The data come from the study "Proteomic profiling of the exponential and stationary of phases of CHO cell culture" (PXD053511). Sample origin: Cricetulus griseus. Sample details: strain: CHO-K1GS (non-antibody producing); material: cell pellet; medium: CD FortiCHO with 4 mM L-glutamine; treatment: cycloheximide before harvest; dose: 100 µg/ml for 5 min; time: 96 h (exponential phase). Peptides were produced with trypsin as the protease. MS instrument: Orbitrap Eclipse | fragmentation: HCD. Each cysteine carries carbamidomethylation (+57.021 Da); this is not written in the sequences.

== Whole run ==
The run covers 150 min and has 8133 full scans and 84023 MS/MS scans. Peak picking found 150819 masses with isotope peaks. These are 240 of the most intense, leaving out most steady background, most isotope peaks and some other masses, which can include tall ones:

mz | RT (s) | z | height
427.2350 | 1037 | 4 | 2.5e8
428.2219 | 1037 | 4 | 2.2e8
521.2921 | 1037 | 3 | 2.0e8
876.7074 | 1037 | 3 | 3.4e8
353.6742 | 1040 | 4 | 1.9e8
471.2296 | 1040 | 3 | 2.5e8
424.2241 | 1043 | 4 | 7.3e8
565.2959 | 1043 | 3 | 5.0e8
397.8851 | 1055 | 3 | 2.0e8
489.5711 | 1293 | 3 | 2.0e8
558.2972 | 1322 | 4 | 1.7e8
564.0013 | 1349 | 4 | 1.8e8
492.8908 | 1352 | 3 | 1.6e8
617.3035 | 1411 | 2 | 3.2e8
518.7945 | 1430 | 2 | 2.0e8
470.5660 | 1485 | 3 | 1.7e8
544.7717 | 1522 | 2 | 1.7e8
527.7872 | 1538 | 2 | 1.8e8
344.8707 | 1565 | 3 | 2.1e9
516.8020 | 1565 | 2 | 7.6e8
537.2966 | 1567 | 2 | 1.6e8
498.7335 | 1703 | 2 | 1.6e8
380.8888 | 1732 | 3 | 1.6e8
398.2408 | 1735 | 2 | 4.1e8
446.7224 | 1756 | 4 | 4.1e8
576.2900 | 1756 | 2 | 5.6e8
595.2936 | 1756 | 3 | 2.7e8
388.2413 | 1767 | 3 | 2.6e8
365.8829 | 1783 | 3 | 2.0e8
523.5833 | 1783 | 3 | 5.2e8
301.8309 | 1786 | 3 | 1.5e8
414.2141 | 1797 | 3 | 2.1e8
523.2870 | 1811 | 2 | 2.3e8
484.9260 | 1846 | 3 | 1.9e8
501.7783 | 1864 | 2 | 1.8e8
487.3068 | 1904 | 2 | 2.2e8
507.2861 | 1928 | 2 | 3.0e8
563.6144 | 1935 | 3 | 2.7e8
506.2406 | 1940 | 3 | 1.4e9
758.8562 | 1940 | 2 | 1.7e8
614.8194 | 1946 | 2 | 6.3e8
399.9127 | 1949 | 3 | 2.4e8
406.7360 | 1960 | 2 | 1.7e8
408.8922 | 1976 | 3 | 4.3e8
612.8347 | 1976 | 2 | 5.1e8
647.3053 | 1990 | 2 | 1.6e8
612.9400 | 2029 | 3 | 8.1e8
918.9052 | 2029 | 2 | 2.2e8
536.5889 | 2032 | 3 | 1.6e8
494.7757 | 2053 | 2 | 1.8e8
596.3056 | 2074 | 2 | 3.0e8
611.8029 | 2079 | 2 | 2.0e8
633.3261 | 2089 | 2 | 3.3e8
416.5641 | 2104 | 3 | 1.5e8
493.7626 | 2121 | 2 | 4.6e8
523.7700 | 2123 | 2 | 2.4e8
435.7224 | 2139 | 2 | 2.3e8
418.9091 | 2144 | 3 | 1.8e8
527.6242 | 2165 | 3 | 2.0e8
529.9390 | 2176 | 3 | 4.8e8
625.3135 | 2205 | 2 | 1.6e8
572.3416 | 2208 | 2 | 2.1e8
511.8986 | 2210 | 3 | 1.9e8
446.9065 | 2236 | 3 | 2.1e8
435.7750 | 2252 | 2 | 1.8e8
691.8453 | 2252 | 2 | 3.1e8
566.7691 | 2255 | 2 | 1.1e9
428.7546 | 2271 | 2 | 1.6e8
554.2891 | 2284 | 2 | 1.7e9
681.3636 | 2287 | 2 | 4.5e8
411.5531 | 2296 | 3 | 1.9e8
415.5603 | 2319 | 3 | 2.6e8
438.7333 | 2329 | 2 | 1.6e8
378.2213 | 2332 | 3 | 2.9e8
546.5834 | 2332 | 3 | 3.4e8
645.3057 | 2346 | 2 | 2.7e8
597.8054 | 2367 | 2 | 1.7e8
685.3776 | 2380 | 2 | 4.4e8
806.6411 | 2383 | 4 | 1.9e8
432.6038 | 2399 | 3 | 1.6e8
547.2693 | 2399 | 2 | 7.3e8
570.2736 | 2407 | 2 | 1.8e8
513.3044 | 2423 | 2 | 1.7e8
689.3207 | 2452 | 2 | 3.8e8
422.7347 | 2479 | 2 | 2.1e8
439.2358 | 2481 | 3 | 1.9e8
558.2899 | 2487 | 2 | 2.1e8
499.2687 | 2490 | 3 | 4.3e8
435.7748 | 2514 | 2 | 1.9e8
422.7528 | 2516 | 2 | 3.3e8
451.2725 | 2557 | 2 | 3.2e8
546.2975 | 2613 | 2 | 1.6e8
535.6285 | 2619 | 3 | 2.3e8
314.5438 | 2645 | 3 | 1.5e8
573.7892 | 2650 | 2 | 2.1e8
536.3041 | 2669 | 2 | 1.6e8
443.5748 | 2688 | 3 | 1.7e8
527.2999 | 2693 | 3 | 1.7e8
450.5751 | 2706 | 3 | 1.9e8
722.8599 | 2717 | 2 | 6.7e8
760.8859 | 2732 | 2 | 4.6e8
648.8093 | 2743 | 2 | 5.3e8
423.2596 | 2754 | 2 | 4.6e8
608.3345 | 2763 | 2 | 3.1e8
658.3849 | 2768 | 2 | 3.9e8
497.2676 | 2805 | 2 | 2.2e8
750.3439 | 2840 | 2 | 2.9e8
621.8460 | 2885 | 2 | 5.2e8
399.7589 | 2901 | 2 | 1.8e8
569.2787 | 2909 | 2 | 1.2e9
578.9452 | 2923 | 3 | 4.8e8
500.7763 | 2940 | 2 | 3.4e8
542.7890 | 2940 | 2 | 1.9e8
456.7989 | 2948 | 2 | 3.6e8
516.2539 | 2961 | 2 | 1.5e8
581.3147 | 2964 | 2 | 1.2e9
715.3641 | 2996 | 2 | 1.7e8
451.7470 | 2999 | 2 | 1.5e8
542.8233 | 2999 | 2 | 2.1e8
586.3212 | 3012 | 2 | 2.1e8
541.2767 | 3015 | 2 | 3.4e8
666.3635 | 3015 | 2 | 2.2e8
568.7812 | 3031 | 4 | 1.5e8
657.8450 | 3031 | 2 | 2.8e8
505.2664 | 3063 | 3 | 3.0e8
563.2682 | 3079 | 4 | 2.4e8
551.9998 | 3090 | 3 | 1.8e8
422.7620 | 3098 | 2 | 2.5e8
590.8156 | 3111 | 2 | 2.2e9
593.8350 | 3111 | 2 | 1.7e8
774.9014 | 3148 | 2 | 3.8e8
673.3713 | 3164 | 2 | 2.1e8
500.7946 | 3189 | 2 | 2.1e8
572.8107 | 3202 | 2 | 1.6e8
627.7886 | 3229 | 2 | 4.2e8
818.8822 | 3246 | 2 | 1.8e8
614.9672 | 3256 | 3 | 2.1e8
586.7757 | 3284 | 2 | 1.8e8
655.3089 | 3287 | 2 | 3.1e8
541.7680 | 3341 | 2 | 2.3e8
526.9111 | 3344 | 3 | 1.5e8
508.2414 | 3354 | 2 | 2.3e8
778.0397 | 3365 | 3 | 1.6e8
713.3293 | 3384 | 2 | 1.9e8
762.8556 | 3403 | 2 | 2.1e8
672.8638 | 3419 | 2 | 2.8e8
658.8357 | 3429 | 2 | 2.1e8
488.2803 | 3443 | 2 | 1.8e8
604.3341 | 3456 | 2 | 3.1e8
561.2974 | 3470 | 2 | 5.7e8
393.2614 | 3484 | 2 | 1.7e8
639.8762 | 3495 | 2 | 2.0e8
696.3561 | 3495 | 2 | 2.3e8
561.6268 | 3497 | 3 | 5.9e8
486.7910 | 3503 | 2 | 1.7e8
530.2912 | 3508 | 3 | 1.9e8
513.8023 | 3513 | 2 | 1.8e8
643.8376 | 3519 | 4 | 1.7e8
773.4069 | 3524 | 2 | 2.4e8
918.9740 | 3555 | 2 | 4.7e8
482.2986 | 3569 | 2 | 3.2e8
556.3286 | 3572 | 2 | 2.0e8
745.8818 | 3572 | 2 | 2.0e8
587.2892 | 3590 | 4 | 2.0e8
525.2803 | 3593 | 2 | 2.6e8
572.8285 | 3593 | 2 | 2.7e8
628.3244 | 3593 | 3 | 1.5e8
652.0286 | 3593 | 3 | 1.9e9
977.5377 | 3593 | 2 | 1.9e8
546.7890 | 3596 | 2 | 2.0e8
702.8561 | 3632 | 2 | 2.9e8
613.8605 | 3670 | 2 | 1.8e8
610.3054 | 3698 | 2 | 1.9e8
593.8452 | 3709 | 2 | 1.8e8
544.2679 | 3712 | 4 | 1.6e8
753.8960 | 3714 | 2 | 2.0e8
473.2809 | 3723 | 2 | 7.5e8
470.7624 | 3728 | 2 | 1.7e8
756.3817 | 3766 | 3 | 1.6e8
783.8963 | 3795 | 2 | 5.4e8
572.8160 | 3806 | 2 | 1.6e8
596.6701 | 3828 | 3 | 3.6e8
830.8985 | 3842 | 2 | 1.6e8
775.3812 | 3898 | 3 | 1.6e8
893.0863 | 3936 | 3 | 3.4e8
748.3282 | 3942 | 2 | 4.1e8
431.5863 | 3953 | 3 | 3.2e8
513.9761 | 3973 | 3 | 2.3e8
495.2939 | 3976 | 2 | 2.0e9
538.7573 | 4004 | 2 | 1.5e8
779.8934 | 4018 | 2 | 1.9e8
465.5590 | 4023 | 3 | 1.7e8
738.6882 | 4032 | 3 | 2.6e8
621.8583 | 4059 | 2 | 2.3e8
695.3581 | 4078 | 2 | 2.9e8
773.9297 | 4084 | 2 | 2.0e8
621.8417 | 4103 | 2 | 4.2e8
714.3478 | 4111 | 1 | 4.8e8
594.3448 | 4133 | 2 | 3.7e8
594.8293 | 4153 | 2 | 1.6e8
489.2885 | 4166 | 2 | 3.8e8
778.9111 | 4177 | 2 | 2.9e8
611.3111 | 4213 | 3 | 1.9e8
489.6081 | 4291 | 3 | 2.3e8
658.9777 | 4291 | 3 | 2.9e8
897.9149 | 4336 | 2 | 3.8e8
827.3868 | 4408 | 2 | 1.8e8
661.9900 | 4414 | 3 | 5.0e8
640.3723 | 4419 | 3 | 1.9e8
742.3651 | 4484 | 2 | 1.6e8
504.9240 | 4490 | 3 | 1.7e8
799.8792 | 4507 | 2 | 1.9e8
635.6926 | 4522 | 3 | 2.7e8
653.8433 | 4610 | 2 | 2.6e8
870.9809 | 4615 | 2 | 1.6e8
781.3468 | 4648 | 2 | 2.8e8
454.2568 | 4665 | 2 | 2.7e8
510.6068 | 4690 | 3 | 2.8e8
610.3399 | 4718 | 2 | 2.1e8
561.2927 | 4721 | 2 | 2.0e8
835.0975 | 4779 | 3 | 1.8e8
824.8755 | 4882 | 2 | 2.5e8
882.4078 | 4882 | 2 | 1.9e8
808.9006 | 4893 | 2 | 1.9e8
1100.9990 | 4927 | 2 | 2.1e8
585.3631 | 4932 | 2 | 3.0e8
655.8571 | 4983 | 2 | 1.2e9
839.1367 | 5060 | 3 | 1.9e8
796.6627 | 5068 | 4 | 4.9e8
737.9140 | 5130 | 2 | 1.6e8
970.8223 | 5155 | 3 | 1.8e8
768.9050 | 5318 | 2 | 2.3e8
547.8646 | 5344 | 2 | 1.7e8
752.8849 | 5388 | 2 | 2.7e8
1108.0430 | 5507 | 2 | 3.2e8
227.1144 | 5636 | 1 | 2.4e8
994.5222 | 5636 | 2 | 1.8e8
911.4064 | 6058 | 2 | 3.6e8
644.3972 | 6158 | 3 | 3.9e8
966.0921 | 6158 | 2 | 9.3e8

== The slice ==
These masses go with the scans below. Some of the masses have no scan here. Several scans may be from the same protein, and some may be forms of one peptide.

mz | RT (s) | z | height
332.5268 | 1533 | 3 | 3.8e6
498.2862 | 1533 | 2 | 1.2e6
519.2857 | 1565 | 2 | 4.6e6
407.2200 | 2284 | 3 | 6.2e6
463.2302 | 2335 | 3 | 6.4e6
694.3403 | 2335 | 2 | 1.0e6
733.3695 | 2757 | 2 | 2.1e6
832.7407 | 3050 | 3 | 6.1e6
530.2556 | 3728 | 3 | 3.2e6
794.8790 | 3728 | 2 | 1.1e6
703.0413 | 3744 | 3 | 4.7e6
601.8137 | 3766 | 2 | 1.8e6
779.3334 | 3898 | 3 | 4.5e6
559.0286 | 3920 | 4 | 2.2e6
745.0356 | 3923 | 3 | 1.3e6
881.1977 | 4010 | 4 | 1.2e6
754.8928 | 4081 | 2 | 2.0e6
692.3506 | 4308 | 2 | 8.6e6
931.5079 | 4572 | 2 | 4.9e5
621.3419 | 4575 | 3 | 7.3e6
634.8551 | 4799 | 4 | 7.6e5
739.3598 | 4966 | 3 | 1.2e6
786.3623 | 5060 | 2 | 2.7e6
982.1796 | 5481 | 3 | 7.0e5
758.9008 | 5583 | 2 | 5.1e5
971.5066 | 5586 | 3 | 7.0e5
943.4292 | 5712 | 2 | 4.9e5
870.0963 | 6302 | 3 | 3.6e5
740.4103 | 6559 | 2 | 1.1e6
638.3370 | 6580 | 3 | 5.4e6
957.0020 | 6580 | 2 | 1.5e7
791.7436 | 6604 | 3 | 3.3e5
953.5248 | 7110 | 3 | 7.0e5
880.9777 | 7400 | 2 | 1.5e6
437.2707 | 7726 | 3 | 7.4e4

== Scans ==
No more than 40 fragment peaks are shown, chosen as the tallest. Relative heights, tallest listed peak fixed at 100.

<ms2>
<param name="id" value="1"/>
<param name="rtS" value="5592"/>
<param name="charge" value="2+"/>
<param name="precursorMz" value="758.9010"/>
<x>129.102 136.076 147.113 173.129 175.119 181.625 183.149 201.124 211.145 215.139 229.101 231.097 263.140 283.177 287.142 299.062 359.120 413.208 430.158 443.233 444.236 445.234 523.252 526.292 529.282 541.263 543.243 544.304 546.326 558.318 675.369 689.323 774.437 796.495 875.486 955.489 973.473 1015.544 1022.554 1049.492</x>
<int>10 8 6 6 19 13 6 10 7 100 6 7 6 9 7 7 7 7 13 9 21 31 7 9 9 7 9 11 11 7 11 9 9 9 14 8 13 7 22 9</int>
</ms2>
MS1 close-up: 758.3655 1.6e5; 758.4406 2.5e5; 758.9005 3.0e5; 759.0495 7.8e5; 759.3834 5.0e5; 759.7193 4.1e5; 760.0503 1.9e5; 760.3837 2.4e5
Peak identities: y1+ at 147.113, y8+ at 1015.544, y1-H2O+ at 129.102
ID: TGITEWLEPLETK (tentative) or PLTEWLTTENRR as its M+1 isotope (doubtful)
More than one sequence is compatible with the scan.
Probably mixed in: NPLSEPLNDCIFTVEGAGLTK/3 at m/z 759.05, with b5+ at 541.263, y6+ at 546.326, y7+ at 675.369, y8+ at 774.437, y9+ at 875.486, y10+ at 1022.554

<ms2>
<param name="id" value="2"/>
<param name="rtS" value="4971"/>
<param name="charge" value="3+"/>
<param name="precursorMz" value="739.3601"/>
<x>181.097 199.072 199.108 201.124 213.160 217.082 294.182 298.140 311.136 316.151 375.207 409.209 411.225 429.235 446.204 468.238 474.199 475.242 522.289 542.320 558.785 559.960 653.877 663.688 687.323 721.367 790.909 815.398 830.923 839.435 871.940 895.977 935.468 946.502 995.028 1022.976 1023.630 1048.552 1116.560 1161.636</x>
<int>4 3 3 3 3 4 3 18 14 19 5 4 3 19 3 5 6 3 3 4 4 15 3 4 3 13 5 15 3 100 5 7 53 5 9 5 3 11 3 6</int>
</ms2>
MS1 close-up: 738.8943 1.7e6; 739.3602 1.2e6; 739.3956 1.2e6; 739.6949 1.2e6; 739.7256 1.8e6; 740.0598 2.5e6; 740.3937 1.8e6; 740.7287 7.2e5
Peak identities: y3+ at 475.242, y5+ at 687.323, y9+ at 1116.560, y9++ at 558.785, y12++ at 721.367, y14++ at 815.398, y15++ at 871.940, b3+ at 311.136, b4+ at 474.199, a4+ at 446.204
ID: [Gln->pyro-Glu]-QAQYLGMPIDGPFKPDHYR (fairly confident)
Probably mixed in: DTVLLPQTSFPMK/2 at m/z 738.89, with b2+ at 217.082, b3+ at 316.151, y3+ at 375.207, b4+ at 429.235, b5+ at 542.320, y8+ at 935.468, y9+ at 1048.552, y10+ at 1161.636

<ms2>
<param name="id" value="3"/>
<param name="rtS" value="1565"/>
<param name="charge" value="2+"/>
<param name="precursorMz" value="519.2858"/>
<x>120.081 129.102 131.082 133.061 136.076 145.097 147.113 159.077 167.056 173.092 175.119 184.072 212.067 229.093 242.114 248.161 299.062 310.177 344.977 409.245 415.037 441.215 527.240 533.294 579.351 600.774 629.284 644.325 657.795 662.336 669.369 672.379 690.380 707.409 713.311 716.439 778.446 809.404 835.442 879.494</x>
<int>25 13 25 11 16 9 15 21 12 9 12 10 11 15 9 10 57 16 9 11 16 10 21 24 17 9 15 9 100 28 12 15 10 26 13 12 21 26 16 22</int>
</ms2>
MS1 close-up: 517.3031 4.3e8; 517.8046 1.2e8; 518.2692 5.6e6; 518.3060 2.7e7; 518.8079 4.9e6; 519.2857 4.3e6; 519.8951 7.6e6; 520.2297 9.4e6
Peak identities: y1+ at 147.113, y2+ at 310.177, y3+ at 409.245, y5+ at 579.351, y6+ at 707.409, y7+ at 778.446, y8+ at 879.494, b2+ at 159.077, y1-H2O+ at 129.102, y6-NH3+ at 690.380, b3-H2O+ at 242.114, a2+ at 131.082, Y immonium at 136.076
ID: SATAQAVVYK (confident)

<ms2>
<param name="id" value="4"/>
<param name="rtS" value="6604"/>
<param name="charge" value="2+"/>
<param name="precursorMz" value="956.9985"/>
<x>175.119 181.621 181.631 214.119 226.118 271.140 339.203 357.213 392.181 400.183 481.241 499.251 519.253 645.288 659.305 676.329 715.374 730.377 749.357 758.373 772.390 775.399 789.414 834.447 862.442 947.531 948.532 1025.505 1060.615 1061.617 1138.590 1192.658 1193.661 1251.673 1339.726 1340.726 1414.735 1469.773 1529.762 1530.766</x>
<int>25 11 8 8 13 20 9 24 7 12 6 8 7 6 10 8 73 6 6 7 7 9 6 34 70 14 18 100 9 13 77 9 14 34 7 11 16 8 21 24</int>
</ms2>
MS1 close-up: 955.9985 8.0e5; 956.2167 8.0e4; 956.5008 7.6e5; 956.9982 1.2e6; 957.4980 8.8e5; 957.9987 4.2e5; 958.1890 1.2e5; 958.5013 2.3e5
Peak identities: y1+ at 175.119, y4+ at 519.253, y6+ at 715.374, y7+ at 862.442, y8+ at 1025.505, y9+ at 1138.590, y10+ at 1251.673, y11+ at 1414.735, y12+ at 1529.762, b2+ at 214.119, b3+ at 271.140, b5+ at 499.251, b7+ at 775.399, b5-H2O+ at 481.241, b6-NH3+ at 645.288, b7-NH3+ at 758.373, internal LDY at 392.181, internal NGLD at 400.183, y12+ 13C at 1530.766
ID: VNGLDYLLYFPVTQDR (confident)

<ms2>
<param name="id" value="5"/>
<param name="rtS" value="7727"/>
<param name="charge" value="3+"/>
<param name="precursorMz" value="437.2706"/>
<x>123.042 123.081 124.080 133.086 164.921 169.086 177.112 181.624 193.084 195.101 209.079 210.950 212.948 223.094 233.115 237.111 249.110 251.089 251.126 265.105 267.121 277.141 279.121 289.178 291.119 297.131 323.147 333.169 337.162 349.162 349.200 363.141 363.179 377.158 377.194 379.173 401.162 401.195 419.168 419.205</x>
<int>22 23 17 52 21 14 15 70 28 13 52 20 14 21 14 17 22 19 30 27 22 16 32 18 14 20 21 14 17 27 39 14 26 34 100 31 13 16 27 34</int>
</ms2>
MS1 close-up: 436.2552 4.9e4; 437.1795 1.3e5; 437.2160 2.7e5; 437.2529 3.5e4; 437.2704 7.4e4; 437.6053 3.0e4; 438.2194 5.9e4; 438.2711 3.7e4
Peak identities: no ion series assigned
ID: none found

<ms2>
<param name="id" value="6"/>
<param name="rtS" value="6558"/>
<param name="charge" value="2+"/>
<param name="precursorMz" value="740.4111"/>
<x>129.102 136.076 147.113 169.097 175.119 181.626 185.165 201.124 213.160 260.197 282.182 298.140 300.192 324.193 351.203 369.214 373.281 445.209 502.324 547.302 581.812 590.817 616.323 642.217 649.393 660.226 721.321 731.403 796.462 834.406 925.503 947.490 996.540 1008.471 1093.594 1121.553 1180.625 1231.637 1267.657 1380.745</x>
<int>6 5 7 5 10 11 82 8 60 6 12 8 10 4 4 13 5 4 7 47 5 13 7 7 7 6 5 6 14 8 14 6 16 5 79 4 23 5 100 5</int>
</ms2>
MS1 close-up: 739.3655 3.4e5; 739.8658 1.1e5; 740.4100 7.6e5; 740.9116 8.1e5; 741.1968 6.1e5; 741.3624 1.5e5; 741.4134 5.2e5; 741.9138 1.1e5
Peak identities: y1+ at 147.113, y2+ at 260.197, y3+ at 373.281, y4+ at 502.324, y5+ at 649.393, y6+ at 796.462, y7+ at 925.503, y8+ at 996.540, y9+ at 1093.594, y9++ at 547.302, y10+ at 1180.625, y10++ at 590.817, y11+ at 1267.657, y12+ at 1380.745, b2+ at 213.160, b3+ at 300.192, y1-H2O+ at 129.102, y10-H2O++ at 581.812, b3-H2O+ at 282.182, b4-H2O+ at 369.214, a2+ at 185.165, parent-H2O++ at 731.403, internal PA at 169.097, internal LS at 201.124, internal PAE at 298.140, internal PAEF at 445.209, internal PAEFFE at 721.321
ID: VLSSPAEFFELLK (confident)

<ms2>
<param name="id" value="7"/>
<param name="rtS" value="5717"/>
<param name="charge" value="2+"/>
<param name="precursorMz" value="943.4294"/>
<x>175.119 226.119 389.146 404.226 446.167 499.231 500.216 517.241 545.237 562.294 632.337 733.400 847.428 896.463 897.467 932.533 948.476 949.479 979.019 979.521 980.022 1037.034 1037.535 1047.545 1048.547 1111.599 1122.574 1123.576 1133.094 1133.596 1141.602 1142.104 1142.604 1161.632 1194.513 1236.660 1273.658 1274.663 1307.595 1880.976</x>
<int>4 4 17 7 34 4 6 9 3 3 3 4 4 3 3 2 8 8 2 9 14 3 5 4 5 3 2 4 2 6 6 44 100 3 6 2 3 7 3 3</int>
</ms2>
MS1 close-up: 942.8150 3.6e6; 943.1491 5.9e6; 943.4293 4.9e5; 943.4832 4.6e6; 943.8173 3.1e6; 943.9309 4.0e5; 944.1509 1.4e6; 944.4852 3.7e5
Peak identities: y1+ at 175.119, y9+ at 1194.513, y10+ at 1307.595
ID: ALCSFITEDEVEWMR (tentative)

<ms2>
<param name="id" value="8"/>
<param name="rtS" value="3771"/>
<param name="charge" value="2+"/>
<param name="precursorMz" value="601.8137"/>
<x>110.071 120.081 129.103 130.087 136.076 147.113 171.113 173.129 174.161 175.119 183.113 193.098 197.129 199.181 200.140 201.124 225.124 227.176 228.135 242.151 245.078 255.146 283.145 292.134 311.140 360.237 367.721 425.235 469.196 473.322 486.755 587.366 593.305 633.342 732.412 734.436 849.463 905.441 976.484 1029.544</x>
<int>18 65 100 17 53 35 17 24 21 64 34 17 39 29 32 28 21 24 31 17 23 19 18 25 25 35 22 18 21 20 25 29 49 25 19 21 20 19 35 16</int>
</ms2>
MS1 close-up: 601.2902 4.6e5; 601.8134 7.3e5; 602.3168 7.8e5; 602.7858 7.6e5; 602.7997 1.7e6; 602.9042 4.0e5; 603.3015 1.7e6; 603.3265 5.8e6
Peak identities: y1+ at 175.119, y3+ at 360.237, y4+ at 473.322, y5+ at 587.366, y6+ at 734.436, y6++ at 367.721, y7+ at 849.463, y7++ at 425.235, b2+ at 225.124, b4+ at 469.196, a2+ at 197.129, parent-NH3++ at 593.305, F immonium at 120.081
ID: [Gln->pyro-Glu]-QIEDFNIGKR (confident)

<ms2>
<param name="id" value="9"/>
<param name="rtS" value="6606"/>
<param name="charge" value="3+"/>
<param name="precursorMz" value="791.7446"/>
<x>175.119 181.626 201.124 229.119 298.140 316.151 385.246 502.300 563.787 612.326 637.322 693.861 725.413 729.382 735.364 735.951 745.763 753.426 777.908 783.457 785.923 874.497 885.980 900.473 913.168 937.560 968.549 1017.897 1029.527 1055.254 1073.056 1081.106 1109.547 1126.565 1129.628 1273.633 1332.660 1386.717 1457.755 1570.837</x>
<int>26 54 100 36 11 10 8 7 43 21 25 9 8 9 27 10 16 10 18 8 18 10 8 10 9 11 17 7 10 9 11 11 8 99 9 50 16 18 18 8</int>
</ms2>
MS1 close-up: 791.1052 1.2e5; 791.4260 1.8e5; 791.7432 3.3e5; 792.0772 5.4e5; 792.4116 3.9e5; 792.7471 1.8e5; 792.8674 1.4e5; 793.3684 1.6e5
Peak identities: y4+ at 502.300, y7+ at 900.473, y9+ at 1126.565, y9++ at 563.787, y10+ at 1273.633, y10++ at 637.322, y11+ at 1386.717, y11++ at 693.861, y12+ at 1457.755, y12++ at 729.382, y13+ at 1570.837, y13++ at 785.923, y15++ at 885.980, y19++ at 1073.056, b2+ at 229.119, b3+ at 316.151, y9-NH3+ at 1109.547, b3-H2O+ at 298.140, a2+ at 201.124, internal SILA at 385.246
ID: DLSSAESILALFPENFHQNLK (confident)

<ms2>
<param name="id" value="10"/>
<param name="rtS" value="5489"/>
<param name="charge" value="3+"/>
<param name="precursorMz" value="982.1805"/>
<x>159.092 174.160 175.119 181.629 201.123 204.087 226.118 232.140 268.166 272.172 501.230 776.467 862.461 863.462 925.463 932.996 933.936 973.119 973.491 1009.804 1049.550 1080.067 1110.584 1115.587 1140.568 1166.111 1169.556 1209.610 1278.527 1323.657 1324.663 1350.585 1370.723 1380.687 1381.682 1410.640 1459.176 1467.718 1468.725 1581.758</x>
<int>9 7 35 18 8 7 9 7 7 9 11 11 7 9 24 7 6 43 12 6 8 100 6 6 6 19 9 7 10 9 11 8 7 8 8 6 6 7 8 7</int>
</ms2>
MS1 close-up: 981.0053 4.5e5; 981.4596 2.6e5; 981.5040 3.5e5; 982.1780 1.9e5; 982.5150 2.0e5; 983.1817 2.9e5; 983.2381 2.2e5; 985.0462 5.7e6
Peak identities: y1+ at 175.119, y20++ at 1080.067, y21++ at 1115.587, y22++ at 1166.111, b5+ at 501.230, a2+ at 201.123
ID: DLGNTITAPPTPELHGINPVFLSSNPSR (tentative)

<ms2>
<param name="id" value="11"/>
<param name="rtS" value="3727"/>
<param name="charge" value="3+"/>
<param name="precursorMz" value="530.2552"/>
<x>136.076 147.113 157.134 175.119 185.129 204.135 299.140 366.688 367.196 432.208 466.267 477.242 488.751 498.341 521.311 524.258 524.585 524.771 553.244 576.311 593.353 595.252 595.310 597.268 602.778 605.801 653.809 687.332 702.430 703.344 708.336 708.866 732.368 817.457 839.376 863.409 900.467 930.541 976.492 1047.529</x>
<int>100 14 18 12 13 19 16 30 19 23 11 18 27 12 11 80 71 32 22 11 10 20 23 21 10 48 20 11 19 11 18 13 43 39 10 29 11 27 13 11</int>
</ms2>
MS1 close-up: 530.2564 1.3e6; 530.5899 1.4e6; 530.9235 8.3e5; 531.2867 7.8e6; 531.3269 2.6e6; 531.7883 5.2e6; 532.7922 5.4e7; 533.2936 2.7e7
Peak identities: y1+ at 147.113, y2+ at 204.135, y3+ at 367.196, y4+ at 466.267, y5+ at 595.310, y6+ at 732.368, y6++ at 366.688, y7+ at 863.409, y7++ at 432.208, y8+ at 976.492, y8++ at 488.751, y9+ at 1047.529, y10++ at 605.801, y11++ at 687.332, b5-H2O+ at 595.252, b6-H2O+ at 708.336, b7-H2O+ at 839.376, b9-H2O++ at 553.244, b10-H2O++ at 602.778, internal AL-CO at 157.134, internal AL at 185.129, Y immonium at 136.076
ID: QSYYALMHEVYGK (confident)
Probably mixed in: KLDGFPLLR/2 at m/z 529.82, with y1+ at 175.119, y4+ at 498.341, y6+ at 702.430, y7+ at 817.457, y8+ at 930.541

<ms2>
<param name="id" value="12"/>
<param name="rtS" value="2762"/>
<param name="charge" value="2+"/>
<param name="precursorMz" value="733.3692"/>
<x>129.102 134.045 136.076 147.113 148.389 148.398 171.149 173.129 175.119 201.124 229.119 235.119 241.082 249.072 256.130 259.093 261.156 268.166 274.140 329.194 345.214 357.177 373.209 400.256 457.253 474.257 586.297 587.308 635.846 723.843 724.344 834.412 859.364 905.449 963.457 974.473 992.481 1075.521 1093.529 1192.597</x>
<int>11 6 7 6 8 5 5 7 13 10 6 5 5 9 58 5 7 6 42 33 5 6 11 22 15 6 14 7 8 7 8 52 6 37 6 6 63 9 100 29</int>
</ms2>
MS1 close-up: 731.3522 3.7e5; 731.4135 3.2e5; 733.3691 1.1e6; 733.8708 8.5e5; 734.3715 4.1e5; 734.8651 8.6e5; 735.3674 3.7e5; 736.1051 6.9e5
Peak identities: y1+ at 175.119, y3+ at 329.194, y4+ at 457.253, y5+ at 586.297, y7+ at 834.412, y8+ at 905.449, y9+ at 992.481, y10+ at 1093.529, y11+ at 1192.597, b3+ at 274.140, b4+ at 373.209, b5+ at 474.257, y9-H2O+ at 974.473, y10-H2O+ at 1075.521, b3-H2O+ at 256.130, a4+ at 345.214, internal VT-CO at 173.129, internal VT at 201.124
ID: SSVVTSATFEQPGR (confident)

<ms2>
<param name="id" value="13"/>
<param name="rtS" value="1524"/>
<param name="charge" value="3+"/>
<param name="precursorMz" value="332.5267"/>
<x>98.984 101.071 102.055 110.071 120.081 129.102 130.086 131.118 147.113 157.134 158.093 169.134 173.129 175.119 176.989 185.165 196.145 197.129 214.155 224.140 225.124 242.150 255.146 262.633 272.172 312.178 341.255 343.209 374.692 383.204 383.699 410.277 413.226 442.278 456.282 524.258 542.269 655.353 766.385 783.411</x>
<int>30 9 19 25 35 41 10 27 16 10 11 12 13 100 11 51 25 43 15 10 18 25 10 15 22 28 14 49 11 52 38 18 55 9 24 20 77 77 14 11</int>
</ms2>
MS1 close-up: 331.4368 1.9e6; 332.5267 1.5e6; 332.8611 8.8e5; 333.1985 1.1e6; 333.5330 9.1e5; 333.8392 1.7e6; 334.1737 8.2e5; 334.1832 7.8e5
Peak identities: y1+ at 175.119, y2+ at 312.178, y3+ at 413.226, y4+ at 542.269, y5+ at 655.353, y6+ at 783.411, y1-NH3+ at 158.093, y4-H2O+ at 524.258, y4-H2O++ at 262.633, y6-NH3+ at 766.385, y6-H2O++ at 383.204, y6-NH3++ at 383.699, a2+ at 185.165, internal LQ-CO at 214.155, internal LQ at 242.150, Q immonium at 101.071, E immonium at 102.055, H immonium at 110.071
ID: VLQLETHR (confident)

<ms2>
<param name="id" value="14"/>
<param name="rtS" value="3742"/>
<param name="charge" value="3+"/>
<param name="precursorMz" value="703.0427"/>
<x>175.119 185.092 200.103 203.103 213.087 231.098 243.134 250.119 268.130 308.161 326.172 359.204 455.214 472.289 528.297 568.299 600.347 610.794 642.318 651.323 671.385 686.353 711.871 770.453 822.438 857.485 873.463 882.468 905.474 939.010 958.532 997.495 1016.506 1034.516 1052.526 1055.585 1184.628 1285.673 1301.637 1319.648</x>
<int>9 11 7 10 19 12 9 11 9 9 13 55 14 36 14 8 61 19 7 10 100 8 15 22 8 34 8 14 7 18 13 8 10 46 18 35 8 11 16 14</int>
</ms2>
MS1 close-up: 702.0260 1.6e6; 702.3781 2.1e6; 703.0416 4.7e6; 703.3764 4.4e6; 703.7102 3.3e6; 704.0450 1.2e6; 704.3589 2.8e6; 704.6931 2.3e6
Peak identities: y1+ at 175.119, y3+ at 359.204, y4+ at 472.289, y5+ at 600.347, y6+ at 671.385, y7+ at 770.453, y8+ at 857.485, y9+ at 958.532, y10+ at 1055.585, y10++ at 528.297, y11+ at 1184.628, y12+ at 1285.673, y13++ at 711.871, y16++ at 882.468, y17++ at 939.010, b2+ at 231.098, b7+ at 822.438, b9+ at 1052.526, y16-H2O++ at 873.463, b2-H2O+ at 213.087, b3-H2O+ at 326.172, b4-H2O+ at 455.214, b5-H2O+ at 568.299, b8-H2O+ at 905.474, b9-H2O+ at 1034.516, b12-H2O+ at 1319.648, a2+ at 203.103, internal PS at 185.092, internal AQ at 200.103, internal IE at 243.134
ID: ETIELVHTEPTSVAQLPSR (confident)

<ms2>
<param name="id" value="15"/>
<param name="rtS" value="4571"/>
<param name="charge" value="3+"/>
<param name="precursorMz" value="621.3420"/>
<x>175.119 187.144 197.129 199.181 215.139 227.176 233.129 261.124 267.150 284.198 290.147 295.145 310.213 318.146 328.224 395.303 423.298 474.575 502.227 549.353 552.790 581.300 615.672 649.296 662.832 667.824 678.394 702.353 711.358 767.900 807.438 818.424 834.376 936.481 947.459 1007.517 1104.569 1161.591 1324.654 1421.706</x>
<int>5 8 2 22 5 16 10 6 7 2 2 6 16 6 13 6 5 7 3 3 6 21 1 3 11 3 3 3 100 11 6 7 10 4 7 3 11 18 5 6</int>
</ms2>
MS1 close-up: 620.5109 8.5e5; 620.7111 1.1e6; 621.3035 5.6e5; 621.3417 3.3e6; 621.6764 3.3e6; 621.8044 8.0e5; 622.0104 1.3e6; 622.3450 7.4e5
Peak identities: y1+ at 175.119, y4+ at 549.353, y5+ at 678.394, y6+ at 807.438, y7+ at 936.481, y8+ at 1007.517, y9+ at 1104.569, y9++ at 552.790, y10+ at 1161.591, y10++ at 581.300, y11+ at 1324.654, y11++ at 662.832, y12+ at 1421.706, y12++ at 711.358, y13++ at 767.900, y14++ at 818.424, b2+ at 227.176, b3+ at 328.224, y12-H2O++ at 702.353, b3-H2O+ at 310.213, b4-H2O+ at 423.298, a2+ at 199.181, internal LT-CO at 187.144, internal LT-H2O at 197.129, internal LT at 215.139, internal PY-CO at 233.129, internal PY at 261.124, internal PYG at 318.146
ID: LLTLPYGPAEEEFVKR (confident)
Probably mixed in: FFIGQFPDDR/2 at m/z 621.30, with y2+ at 290.147, b2+ at 295.145, y4+ at 502.227, y5+ at 649.296, y7+ at 834.376, y8+ at 947.459

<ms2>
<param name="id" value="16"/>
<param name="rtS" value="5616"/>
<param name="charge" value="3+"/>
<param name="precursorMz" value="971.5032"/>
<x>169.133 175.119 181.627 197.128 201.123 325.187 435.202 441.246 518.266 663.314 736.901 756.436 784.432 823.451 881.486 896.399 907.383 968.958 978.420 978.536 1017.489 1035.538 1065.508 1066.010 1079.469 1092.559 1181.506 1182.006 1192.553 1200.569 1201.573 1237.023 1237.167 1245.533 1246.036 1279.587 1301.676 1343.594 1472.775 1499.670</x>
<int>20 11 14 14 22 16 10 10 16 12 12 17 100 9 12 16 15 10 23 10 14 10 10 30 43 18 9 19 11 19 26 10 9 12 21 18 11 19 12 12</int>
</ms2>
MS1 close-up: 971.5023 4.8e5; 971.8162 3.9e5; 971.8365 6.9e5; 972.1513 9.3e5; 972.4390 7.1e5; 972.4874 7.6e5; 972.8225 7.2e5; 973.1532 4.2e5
Peak identities: y10+ at 1200.569, y18++ at 1017.489, y10+ 13C at 1201.573
ID: NPTDKPIIGISTYNVVPFEAGQYFNK (tentative)

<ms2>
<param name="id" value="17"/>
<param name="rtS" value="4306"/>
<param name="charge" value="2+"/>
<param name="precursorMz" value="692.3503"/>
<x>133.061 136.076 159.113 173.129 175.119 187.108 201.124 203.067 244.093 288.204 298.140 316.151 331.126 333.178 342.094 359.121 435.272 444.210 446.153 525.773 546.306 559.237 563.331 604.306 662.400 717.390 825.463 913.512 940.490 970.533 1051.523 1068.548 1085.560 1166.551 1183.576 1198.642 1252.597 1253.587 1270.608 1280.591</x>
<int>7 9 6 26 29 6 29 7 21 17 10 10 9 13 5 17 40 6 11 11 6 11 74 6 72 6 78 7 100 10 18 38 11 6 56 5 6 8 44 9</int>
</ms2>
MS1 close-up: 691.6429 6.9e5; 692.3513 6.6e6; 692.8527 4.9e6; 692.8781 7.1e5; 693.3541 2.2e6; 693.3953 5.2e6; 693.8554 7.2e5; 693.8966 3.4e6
Peak identities: y1+ at 175.119, y2+ at 288.204, y3+ at 435.272, y4+ at 563.331, y5+ at 662.400, y6+ at 825.463, y7+ at 940.490, y8+ at 1068.548, y9+ at 1183.576, y10+ at 1270.608, b2+ at 201.124, b3+ at 316.151, b4+ at 444.210, b5+ at 559.237, y4-NH3+ at 546.306, y8-NH3+ at 1051.523, y8-H2O++ at 525.773, y9-NH3+ at 1166.551, y10-H2O+ at 1252.597, y10-NH3+ at 1253.587, b3-H2O+ at 298.140, a2+ at 173.129, internal SD at 203.067, internal DQ at 244.093, internal SDQ at 331.126, internal DQD at 359.121, internal SDQD at 446.153, Y immonium at 136.076
ID: LSDQDYVQFIR (confident)

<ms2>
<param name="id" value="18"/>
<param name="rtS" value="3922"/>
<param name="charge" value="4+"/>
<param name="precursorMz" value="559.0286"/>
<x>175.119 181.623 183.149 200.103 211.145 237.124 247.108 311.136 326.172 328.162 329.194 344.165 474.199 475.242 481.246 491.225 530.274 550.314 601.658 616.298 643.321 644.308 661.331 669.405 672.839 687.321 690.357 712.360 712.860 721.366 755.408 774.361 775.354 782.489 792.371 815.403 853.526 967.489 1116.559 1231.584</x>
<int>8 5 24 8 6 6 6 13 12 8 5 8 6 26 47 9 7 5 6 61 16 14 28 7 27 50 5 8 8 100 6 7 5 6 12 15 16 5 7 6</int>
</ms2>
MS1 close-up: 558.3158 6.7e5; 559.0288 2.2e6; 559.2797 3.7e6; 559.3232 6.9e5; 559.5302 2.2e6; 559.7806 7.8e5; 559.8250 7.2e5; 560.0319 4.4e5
Against scan 2, the neutral mass is about 17.03 Da heavier. Recurring here: scan 2's y3+, y5+, y9+ and y12++. Moved by the same mass: that scan's b3+ to 328.162, b4+ to 491.225.
Peak identities: y1+ at 175.119, y3+ at 475.242, y5+ at 687.321, y5++ at 344.165, y8++ at 530.274, y9+ at 1116.559, y10+ at 1231.584, y10++ at 616.298, y11++ at 672.839, y12++ at 721.366, y12+++ at 481.246, b2+ at 200.103, b3+ at 328.162, b4+ at 491.225, b6+ at 661.331, b7+ at 792.371, y12-H2O++ at 712.360, b3-NH3+ at 311.136, b4-NH3+ at 474.199, b6-H2O+ at 643.321, b6-NH3+ at 644.308, b7-H2O+ at 774.361, internal PI-CO at 183.149, internal PI at 211.145, internal PID at 326.172, y12-H2O++ 13C at 712.860
ID: QAQYLGMPIDGPFKPDHYR (confident)

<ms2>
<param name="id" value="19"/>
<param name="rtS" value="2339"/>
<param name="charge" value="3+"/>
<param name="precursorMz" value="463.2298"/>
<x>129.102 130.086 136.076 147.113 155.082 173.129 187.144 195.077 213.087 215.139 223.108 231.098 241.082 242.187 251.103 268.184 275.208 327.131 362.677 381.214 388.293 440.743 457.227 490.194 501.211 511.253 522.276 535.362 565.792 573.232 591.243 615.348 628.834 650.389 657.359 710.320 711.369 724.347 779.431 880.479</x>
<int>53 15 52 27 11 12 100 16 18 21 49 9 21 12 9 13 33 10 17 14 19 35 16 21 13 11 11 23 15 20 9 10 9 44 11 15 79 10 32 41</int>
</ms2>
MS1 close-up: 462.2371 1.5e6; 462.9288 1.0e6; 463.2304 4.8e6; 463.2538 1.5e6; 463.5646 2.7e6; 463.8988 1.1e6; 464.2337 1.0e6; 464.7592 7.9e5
Peak identities: y1+ at 147.113, y2+ at 275.208, y3+ at 388.293, y4+ at 535.362, y4++ at 268.184, y5+ at 650.389, y6+ at 779.431, y7+ at 880.479, y7++ at 440.743, y8++ at 522.276, y9++ at 565.792, y1-H2O+ at 129.102, y1-NH3+ at 130.086, y6-H2O++ at 381.214, b2-NH3+ at 241.082, b3-H2O+ at 327.131, b4-H2O+ at 490.194, b5-H2O+ at 591.243, parent-H2O+++ at 457.227, internal TE-H2O at 213.087, internal SY-CO at 223.108, internal TE at 231.098, internal IK at 242.187, internal SY at 251.103, Y immonium at 136.076
ID: QESYTEDFIKK (confident)

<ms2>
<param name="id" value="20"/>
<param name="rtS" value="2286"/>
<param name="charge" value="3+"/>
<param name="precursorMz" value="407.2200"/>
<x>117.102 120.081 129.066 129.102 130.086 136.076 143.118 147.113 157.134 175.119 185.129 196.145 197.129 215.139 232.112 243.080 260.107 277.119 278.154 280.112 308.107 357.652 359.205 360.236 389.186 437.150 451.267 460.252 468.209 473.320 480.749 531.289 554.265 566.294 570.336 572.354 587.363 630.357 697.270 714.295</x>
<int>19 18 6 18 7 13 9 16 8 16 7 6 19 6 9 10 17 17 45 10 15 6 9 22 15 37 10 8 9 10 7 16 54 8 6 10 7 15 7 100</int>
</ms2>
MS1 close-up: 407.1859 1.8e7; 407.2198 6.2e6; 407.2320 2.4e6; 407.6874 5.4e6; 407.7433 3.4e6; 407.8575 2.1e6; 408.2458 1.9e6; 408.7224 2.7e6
Relative to scan 8, this peptide measures about 17.03 Da heavier. Shared peaks include that scan's y1+, y3+, y4+ and y5+.
Peak identities: y1+ at 175.119, y3+ at 360.236, y4+ at 473.320, y5+ at 587.363, y5-NH3+ at 570.336, y6-NH3++ at 359.205, y8-H2O++ at 480.749, b4-H2O+ at 468.209, F immonium at 120.081
ID: QIEDFNIGKR (fairly confident)

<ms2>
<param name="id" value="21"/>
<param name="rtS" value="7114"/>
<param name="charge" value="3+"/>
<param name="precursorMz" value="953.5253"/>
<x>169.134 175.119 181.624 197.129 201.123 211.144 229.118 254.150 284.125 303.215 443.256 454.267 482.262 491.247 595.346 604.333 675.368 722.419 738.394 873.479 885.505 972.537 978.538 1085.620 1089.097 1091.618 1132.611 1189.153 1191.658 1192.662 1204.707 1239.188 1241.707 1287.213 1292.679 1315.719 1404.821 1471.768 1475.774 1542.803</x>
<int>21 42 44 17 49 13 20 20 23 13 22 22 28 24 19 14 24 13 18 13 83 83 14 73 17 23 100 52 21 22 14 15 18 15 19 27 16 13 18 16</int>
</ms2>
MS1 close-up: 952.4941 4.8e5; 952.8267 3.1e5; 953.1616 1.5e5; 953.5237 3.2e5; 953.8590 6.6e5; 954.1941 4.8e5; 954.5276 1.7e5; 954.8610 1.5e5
Peak identities: y5+ at 491.247, y6+ at 604.333, y7+ at 675.368, y9+ at 885.505, y9++ at 443.256, y10+ at 972.537, y11+ at 1085.620, y13+ at 1241.707, y15+ at 1471.768, y16+ at 1542.803, y22++ at 1089.097, y23++ at 1132.611, y24++ at 1189.153, y26++ at 1287.213, y27++ at 1315.719, b2+ at 229.118, b5+ at 482.262, b6+ at 595.346, a2+ at 201.123, a5+ at 454.267, internal PV-CO at 169.134, internal PV at 197.129, internal PL at 211.144, internal GPV at 254.150
ID: DLGPVISTGLLHLADDGVLSPLALTEGGK (confident)

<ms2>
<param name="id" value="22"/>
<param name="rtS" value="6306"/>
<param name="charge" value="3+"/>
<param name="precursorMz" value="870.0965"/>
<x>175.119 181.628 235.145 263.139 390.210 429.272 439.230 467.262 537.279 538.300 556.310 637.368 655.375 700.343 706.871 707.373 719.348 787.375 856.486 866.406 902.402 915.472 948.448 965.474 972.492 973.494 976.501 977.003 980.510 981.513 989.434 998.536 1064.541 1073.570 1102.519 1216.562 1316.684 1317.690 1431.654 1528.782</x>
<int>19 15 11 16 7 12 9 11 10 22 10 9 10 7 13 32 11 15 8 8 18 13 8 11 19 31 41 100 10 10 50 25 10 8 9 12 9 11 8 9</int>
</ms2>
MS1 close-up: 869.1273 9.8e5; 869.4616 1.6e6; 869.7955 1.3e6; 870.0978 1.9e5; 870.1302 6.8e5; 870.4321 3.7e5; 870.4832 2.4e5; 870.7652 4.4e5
Peak identities: y1+ at 175.119, y3+ at 390.210, y4+ at 537.279, y5+ at 700.343, y6+ at 787.375, y7+ at 902.402, y8+ at 989.434, y9+ at 1102.519, y10+ at 1216.562, y13+ at 1431.654, b2+ at 263.139, b7+ at 866.406, b8+ at 965.474, b9+ at 1064.541, b8-NH3+ at 948.448, a2+ at 235.145
ID: VYLFDNNVVLSGANLSDSYFTNR (confident)
Probably mixed in: AAAAATVVPPMVGGPPFVGPVGFGPADR/3 at m/z 869.13, with b7+ at 556.310, b8+ at 655.375, y7+ at 719.348, y9+ at 915.472, y10+ at 972.492

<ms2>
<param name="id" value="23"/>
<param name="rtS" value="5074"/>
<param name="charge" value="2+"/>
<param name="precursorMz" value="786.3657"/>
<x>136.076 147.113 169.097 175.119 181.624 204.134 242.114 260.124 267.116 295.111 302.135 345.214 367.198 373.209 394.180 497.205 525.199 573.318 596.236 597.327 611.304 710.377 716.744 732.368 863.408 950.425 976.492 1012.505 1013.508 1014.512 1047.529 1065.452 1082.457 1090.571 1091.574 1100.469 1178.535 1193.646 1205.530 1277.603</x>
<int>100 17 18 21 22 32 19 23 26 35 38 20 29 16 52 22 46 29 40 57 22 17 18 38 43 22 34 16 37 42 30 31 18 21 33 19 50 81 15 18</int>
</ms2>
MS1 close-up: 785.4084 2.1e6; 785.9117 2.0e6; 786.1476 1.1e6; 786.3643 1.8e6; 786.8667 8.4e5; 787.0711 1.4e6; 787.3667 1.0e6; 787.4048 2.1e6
Relative to scan 11, the neutral mass is about 17.03 Da lighter. Shared peaks include scan 11's y1+, y2+, y3+, y6+, y7+, y8+ and y9+.
Peak identities: y1+ at 147.113, y2+ at 204.134, y3+ at 367.198, y6+ at 732.368, y7+ at 863.408, y8+ at 976.492, y9+ at 1047.529, b4+ at 525.199, b5+ at 596.236, b10+ at 1205.530, a4+ at 497.205, Y immonium at 136.076
ID: [Gln->pyro-Glu]-QSYYALMHEVYGK (confident)
Probably mixed in: M[Oxidation]FVLDEADEMLSR/2 at m/z 786.36, with y1+ at 175.119, b2+ at 295.111, b3+ at 394.180, y8+ at 950.425, y9+ at 1065.452, y10+ at 1178.535, y11+ at 1277.603

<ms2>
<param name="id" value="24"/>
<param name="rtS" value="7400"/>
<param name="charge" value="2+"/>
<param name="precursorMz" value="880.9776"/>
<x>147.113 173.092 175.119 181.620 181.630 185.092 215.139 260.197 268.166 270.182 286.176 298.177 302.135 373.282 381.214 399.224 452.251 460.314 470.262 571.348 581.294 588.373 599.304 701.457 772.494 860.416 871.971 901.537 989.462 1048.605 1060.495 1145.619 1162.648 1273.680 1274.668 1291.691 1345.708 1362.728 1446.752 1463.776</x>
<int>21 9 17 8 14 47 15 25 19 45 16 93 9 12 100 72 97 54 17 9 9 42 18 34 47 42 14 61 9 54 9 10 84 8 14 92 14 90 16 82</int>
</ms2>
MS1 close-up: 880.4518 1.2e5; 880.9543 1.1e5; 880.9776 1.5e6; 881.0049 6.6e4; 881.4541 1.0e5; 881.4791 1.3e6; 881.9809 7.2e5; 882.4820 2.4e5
Peak identities: y1+ at 147.113, y2+ at 260.197, y3+ at 373.282, y4+ at 460.314, y5+ at 588.373, y6+ at 701.457, y7+ at 772.494, y8+ at 901.537, y9+ at 1048.605, y10+ at 1162.648, y11+ at 1291.691, y12+ at 1362.728, y13+ at 1463.776, b2+ at 185.092, b3+ at 298.177, b4+ at 399.224, b5+ at 470.262, b6+ at 599.304, b8+ at 860.416, b9+ at 989.462, b10+ at 1060.495, y5-NH3+ at 571.348, y10-NH3+ at 1145.619, y11-H2O+ at 1273.680, y11-NH3+ at 1274.668, y12-NH3+ at 1345.708, y13-NH3+ at 1446.752, b4-H2O+ at 381.214, b5-H2O+ at 452.251, b6-H2O+ at 581.294, a3+ at 270.182, parent-H2O++ at 871.971, internal TA at 173.092, internal LT at 215.139, internal ALT-H2O at 268.166, internal ALT at 286.176, internal TAE at 302.135
ID: [Acetyl]-AALTAENFEALQSLLK (confident)

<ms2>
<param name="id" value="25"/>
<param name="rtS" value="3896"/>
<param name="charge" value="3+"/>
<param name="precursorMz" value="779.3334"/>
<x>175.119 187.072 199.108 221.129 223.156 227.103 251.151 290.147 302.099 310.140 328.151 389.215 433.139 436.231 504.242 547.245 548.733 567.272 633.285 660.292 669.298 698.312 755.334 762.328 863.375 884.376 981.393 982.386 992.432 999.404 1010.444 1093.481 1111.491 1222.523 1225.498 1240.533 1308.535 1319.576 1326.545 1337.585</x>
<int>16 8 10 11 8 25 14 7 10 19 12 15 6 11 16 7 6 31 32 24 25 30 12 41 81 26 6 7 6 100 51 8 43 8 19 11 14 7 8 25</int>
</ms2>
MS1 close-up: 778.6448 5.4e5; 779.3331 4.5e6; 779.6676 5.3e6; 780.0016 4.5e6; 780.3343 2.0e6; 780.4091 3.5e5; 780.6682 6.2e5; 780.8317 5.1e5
Peak identities: y1+ at 175.119, y2+ at 290.147, y3+ at 389.215, y4+ at 504.242, y5+ at 633.285, y6+ at 762.328, y7+ at 863.375, y8+ at 1010.444, y9+ at 1111.491, y10+ at 1240.533, y11+ at 1337.585, y11++ at 669.298, b2+ at 251.151, b4+ at 436.231, b5+ at 567.272, b6+ at 698.312, b7+ at 755.334, b8+ at 884.376, b9+ at 999.404, b10++ at 548.733, b11+ at 1225.498, b12+ at 1326.545, y8-H2O+ at 992.432, y9-H2O+ at 1093.481, y9-H2O++ at 547.245, y10-H2O+ at 1222.523, y11-H2O+ at 1319.576, y11-H2O++ at 660.292, b9-H2O+ at 981.393, b9-NH3+ at 982.386, b12-H2O+ at 1308.535, a2+ at 223.156, internal GE at 187.072, internal PE-CO at 199.108, internal PE at 227.103, internal GED at 302.099, internal PET-H2O at 310.140, internal PET at 328.151, internal MGED at 433.139
ID: HLANMMGEDPETFTEEDVDR (confident)

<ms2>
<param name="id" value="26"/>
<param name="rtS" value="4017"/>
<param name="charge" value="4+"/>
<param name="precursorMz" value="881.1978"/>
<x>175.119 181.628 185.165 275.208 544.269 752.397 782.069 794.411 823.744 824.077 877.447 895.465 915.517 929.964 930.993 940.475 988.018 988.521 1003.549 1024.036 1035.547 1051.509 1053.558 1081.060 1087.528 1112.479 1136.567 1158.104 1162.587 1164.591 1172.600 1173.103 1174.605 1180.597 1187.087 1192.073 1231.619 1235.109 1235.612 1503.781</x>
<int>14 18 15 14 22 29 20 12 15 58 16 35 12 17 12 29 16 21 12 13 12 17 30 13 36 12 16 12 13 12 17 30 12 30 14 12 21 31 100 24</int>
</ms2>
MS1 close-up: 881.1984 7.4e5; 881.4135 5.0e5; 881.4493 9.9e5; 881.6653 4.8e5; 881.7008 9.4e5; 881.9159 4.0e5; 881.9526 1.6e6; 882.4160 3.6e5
Peak identities: y2+ at 275.208, y8+ at 915.517, y11+ at 1174.605, y12+ at 1231.619, y25++ at 1235.109, y25+++ at 823.744, b9+ at 940.475, b10+ at 1053.558, b7-H2O+ at 794.411, b10-H2O+ at 1035.547
ID: ESEKPLQAGLPTGLNESQSGGPLGGDSPSVELDKK (tentative)

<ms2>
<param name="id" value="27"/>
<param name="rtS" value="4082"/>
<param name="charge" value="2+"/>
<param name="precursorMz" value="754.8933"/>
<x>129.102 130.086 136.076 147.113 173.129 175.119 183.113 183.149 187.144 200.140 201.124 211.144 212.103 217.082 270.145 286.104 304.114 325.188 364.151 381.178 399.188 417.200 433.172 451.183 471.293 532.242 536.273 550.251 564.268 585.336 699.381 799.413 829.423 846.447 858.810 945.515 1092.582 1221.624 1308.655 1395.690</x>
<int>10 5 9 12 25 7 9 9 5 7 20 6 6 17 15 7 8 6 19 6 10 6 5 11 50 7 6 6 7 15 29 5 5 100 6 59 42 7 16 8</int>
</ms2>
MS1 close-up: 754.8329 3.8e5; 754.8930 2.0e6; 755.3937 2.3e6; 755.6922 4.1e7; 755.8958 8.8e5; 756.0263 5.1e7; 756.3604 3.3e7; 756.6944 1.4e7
Peak identities: y1+ at 147.113, y4+ at 471.293, y5+ at 585.336, y6+ at 699.381, y7+ at 846.447, y8+ at 945.515, y9+ at 1092.582, y10+ at 1221.624, y11+ at 1308.655, y12+ at 1395.690, b2+ at 201.124, b4+ at 417.200, b5+ at 564.268, y1-H2O+ at 129.102, y1-NH3+ at 130.086, y7-NH3+ at 829.423, b2-H2O+ at 183.113, b3-H2O+ at 270.145, b4-H2O+ at 399.188, a2+ at 173.129, a5+ at 536.273, internal NP at 212.103, internal SE at 217.082, internal SSE-H2O at 286.104, internal SSE at 304.114, internal PNI at 325.188, internal SEF at 364.151, internal SSEF at 451.183
ID: LSSEFVFNNPNIK (confident)

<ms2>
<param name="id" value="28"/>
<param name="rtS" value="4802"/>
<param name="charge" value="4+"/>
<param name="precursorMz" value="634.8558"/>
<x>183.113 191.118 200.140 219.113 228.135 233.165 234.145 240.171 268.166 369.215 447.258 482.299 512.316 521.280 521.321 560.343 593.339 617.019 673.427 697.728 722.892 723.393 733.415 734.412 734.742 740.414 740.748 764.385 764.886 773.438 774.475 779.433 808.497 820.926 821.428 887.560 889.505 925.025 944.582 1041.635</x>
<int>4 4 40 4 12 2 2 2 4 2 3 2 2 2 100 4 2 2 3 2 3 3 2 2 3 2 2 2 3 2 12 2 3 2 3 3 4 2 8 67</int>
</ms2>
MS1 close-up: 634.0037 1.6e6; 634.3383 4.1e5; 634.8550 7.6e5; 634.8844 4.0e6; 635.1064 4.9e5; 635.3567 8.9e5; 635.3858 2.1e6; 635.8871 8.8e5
Peak identities: y14++ at 733.415, y17++ at 889.505, y17+++ at 593.339, y18++ at 925.025, y18+++ at 617.019, y20+++ at 697.728, y21+++ at 740.414, y22+++ at 773.438, b2+ at 219.113, a2+ at 191.118, y21+++ 13C at 740.748
ID: AFVQELAPSKPLVLSLHGWTGTGK (fairly confident)
Probably mixed in: NIPGITLLNVSK/2 at m/z 634.88, with b2+ at 228.135, y2+ at 234.145, y4+ at 447.258, y5+ at 560.343, y6+ at 673.427, y7+ at 774.475, y8+ at 887.560, y9+ at 944.582, y10+ at 1041.635

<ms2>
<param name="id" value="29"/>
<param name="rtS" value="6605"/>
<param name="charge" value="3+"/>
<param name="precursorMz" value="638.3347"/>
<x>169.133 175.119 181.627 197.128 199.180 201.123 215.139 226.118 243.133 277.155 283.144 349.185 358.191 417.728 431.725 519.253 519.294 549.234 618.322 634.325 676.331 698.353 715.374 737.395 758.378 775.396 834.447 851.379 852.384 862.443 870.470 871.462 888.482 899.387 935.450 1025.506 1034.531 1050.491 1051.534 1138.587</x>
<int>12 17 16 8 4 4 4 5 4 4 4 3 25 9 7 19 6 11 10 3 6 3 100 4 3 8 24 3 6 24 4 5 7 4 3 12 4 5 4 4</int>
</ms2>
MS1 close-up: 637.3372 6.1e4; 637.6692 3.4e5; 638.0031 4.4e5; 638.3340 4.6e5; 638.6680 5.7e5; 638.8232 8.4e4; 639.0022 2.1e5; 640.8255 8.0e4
Same neutral mass as scan 4, in a different charge state and at about the same time. The peaks in common include that scan's b7+, y1+, y4+, y6+, y7+, y8+ and y9+.
Peak identities: y1+ at 175.119, y4+ at 519.253, y5+ at 618.322, y6+ at 715.374, y6++ at 358.191, y7+ at 862.443, y7++ at 431.725, y8+ at 1025.506, y9+ at 1138.587, b7+ at 775.396, b8+ at 888.482, y6-NH3+ at 698.353, y6-H2O++ at 349.185, b7-NH3+ at 758.378, b8-H2O+ at 870.470, b8-NH3+ at 871.462, internal PV-CO at 169.133, internal PV at 197.128, internal VT at 201.123, internal YL at 277.155
ID: VNGLDYLLYFPVTQDR (fairly confident)

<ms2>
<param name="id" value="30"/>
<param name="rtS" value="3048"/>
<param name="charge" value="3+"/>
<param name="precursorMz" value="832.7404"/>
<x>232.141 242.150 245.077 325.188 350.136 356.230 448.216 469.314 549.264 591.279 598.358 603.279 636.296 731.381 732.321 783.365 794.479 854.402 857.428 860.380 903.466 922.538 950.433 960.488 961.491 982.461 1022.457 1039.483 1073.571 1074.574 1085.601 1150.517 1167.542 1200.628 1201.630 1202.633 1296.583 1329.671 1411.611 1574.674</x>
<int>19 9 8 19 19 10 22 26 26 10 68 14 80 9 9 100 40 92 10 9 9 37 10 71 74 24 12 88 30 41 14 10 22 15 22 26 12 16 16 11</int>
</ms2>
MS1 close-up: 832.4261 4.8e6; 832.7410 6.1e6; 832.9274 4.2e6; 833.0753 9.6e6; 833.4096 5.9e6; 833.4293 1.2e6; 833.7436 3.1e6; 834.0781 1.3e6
Peak identities: y2+ at 232.141, y4+ at 448.216, y5+ at 549.264, y6+ at 636.296, y7+ at 783.365, y8+ at 854.402, y9+ at 982.461, y10+ at 1039.483, y11+ at 1167.542, y12+ at 1296.583, y13+ at 1411.611, y14+ at 1574.674, b3+ at 356.230, b4+ at 469.314, b5+ at 598.358, b7+ at 794.479, b8+ at 922.538, b9+ at 1085.601, b10+ at 1200.628, b11+ at 1329.671, b15++ at 857.428, y10-NH3+ at 1022.457, y11-NH3+ at 1150.517, internal DE at 245.077, internal PVQ at 325.188, internal PVQYD at 603.279, internal PVQYDE at 732.321
ID: KQVIEPVQYDEQGQAFSTSEGR (confident)
Probably mixed in: EGYLQIGATTQQAQR/2 at m/z 832.43, with b3+ at 350.136, b5+ at 591.279, y6+ at 731.381, y8+ at 903.466, y9+ at 960.488, y10+ at 1073.571, y11+ at 1201.630

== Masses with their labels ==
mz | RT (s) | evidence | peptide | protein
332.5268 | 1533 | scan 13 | VLQLETHR | Mrps9
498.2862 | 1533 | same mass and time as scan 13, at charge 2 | VLQLETHR | Mrps9
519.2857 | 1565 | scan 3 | SATAQAVVYK | Mrps9
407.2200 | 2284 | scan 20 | QIEDFNIGKR | Mrps9
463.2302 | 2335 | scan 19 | QESYTEDFIKK | Mrps9
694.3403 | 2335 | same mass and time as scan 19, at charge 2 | QESYTEDFIKK | Mrps9
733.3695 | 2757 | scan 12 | SSVVTSATFEQPGR | PGS1
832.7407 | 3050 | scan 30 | KQVIEPVQYDEQGQAFSTSEGR | Mrps9
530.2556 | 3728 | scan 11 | QSYYALMHEVYGK | Mrps9
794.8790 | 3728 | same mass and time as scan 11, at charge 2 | QSYYALMHEVYGK | Mrps9
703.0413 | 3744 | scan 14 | ETIELVHTEPTSVAQLPSR | Tlr9
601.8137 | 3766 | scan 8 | [Gln->pyro-Glu]-QIEDFNIGKR | Mrps9
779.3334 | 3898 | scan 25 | HLANMMGEDPETFTEEDVDR | Mrps9
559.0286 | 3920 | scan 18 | QAQYLGMPIDGPFKPDHYR | Ahcy
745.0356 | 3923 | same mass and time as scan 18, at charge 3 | QAQYLGMPIDGPFKPDHYR | Ahcy
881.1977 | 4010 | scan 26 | ESEKPLQAGLPTGLNESQSGGPLGGDSPSVELDKK (uncertain) | Phc1, if the peptide is right
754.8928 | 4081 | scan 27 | LSSEFVFNNPNIK | Iron-sulfur cluster assembly 1 homolog, mitochondrial (A0A8C2LMI4)
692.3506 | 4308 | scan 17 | LSDQDYVQFIR | Mrps9
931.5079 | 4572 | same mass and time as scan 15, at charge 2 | LLTLPYGPAEEEFVKR | Mrps9
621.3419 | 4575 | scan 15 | LLTLPYGPAEEEFVKR | Mrps9
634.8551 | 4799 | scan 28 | AFVQELAPSKPLVLSLHGWTGTGK | Tor2a
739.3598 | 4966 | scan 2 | [Gln->pyro-Glu]-QAQYLGMPIDGPFKPDHYR | Ahcy
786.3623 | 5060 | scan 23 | [Gln->pyro-Glu]-QSYYALMHEVYGK | Mrps9
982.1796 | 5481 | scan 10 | DLGNTITAPPTPELHGINPVFLSSNPSR (uncertain) | Phc1, if the peptide is right
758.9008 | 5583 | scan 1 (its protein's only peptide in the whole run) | TGITEWLEPLETK (only a guess) | Zwilch, if the peptide is right (rests on one peptide)
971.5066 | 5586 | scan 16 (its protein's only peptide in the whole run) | NPTDKPIIGISTYNVVPFEAGQYFNK (uncertain) | Cytochrome c oxidase assembly protein COX11, mitochondrial (A0A8C2LVW2), if the peptide is right (rests on one peptide)
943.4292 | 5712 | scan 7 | ALCSFITEDEVEWMR (uncertain) | Mrps9, if the peptide is right
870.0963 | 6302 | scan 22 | VYLFDNNVVLSGANLSDSYFTNR | PGS1
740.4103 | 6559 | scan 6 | VLSSPAEFFELLK | PGS1
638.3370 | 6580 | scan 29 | VNGLDYLLYFPVTQDR | Mrps9
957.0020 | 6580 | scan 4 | VNGLDYLLYFPVTQDR | Mrps9
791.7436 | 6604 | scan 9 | DLSSAESILALFPENFHQNLK | Commd9
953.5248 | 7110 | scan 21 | DLGPVISTGLLHLADDGVLSPLALTEGGK | Bap1
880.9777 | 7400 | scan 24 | [Acetyl]-AALTAENFEALQSLLK | Commd9
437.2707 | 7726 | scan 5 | not assigned | -

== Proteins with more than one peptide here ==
- Scans 3, 4, 8, 11, 13, 15, 17, 19, 20, 23, 25, 29 and 30: 10 peptides of Small ribosomal subunit protein uS9m (Mrps9, G3H5N7). These scans cover residues 66-106, 156-176, 207-217, 222-237, 248-269, 272-281 and 289-304 of its 390 residues. Scan 7 may belong here too.
- Scans 6, 12 and 22: 3 peptides of CDP-diacylglycerol--glycerol-3-phosphate 3-phosphatidyltransferase, mitochondrial (PGS1, Q9Z2Z7). These scans cover residues 96-108, 220-242 and 523-536 of its 553 residues.
- Scans 9 and 24: 2 peptides of COMM domain-containing protein 9 (Commd9, A0A9J7G7B9). These scans cover residues 23-38 and 96-116 of its 219 residues.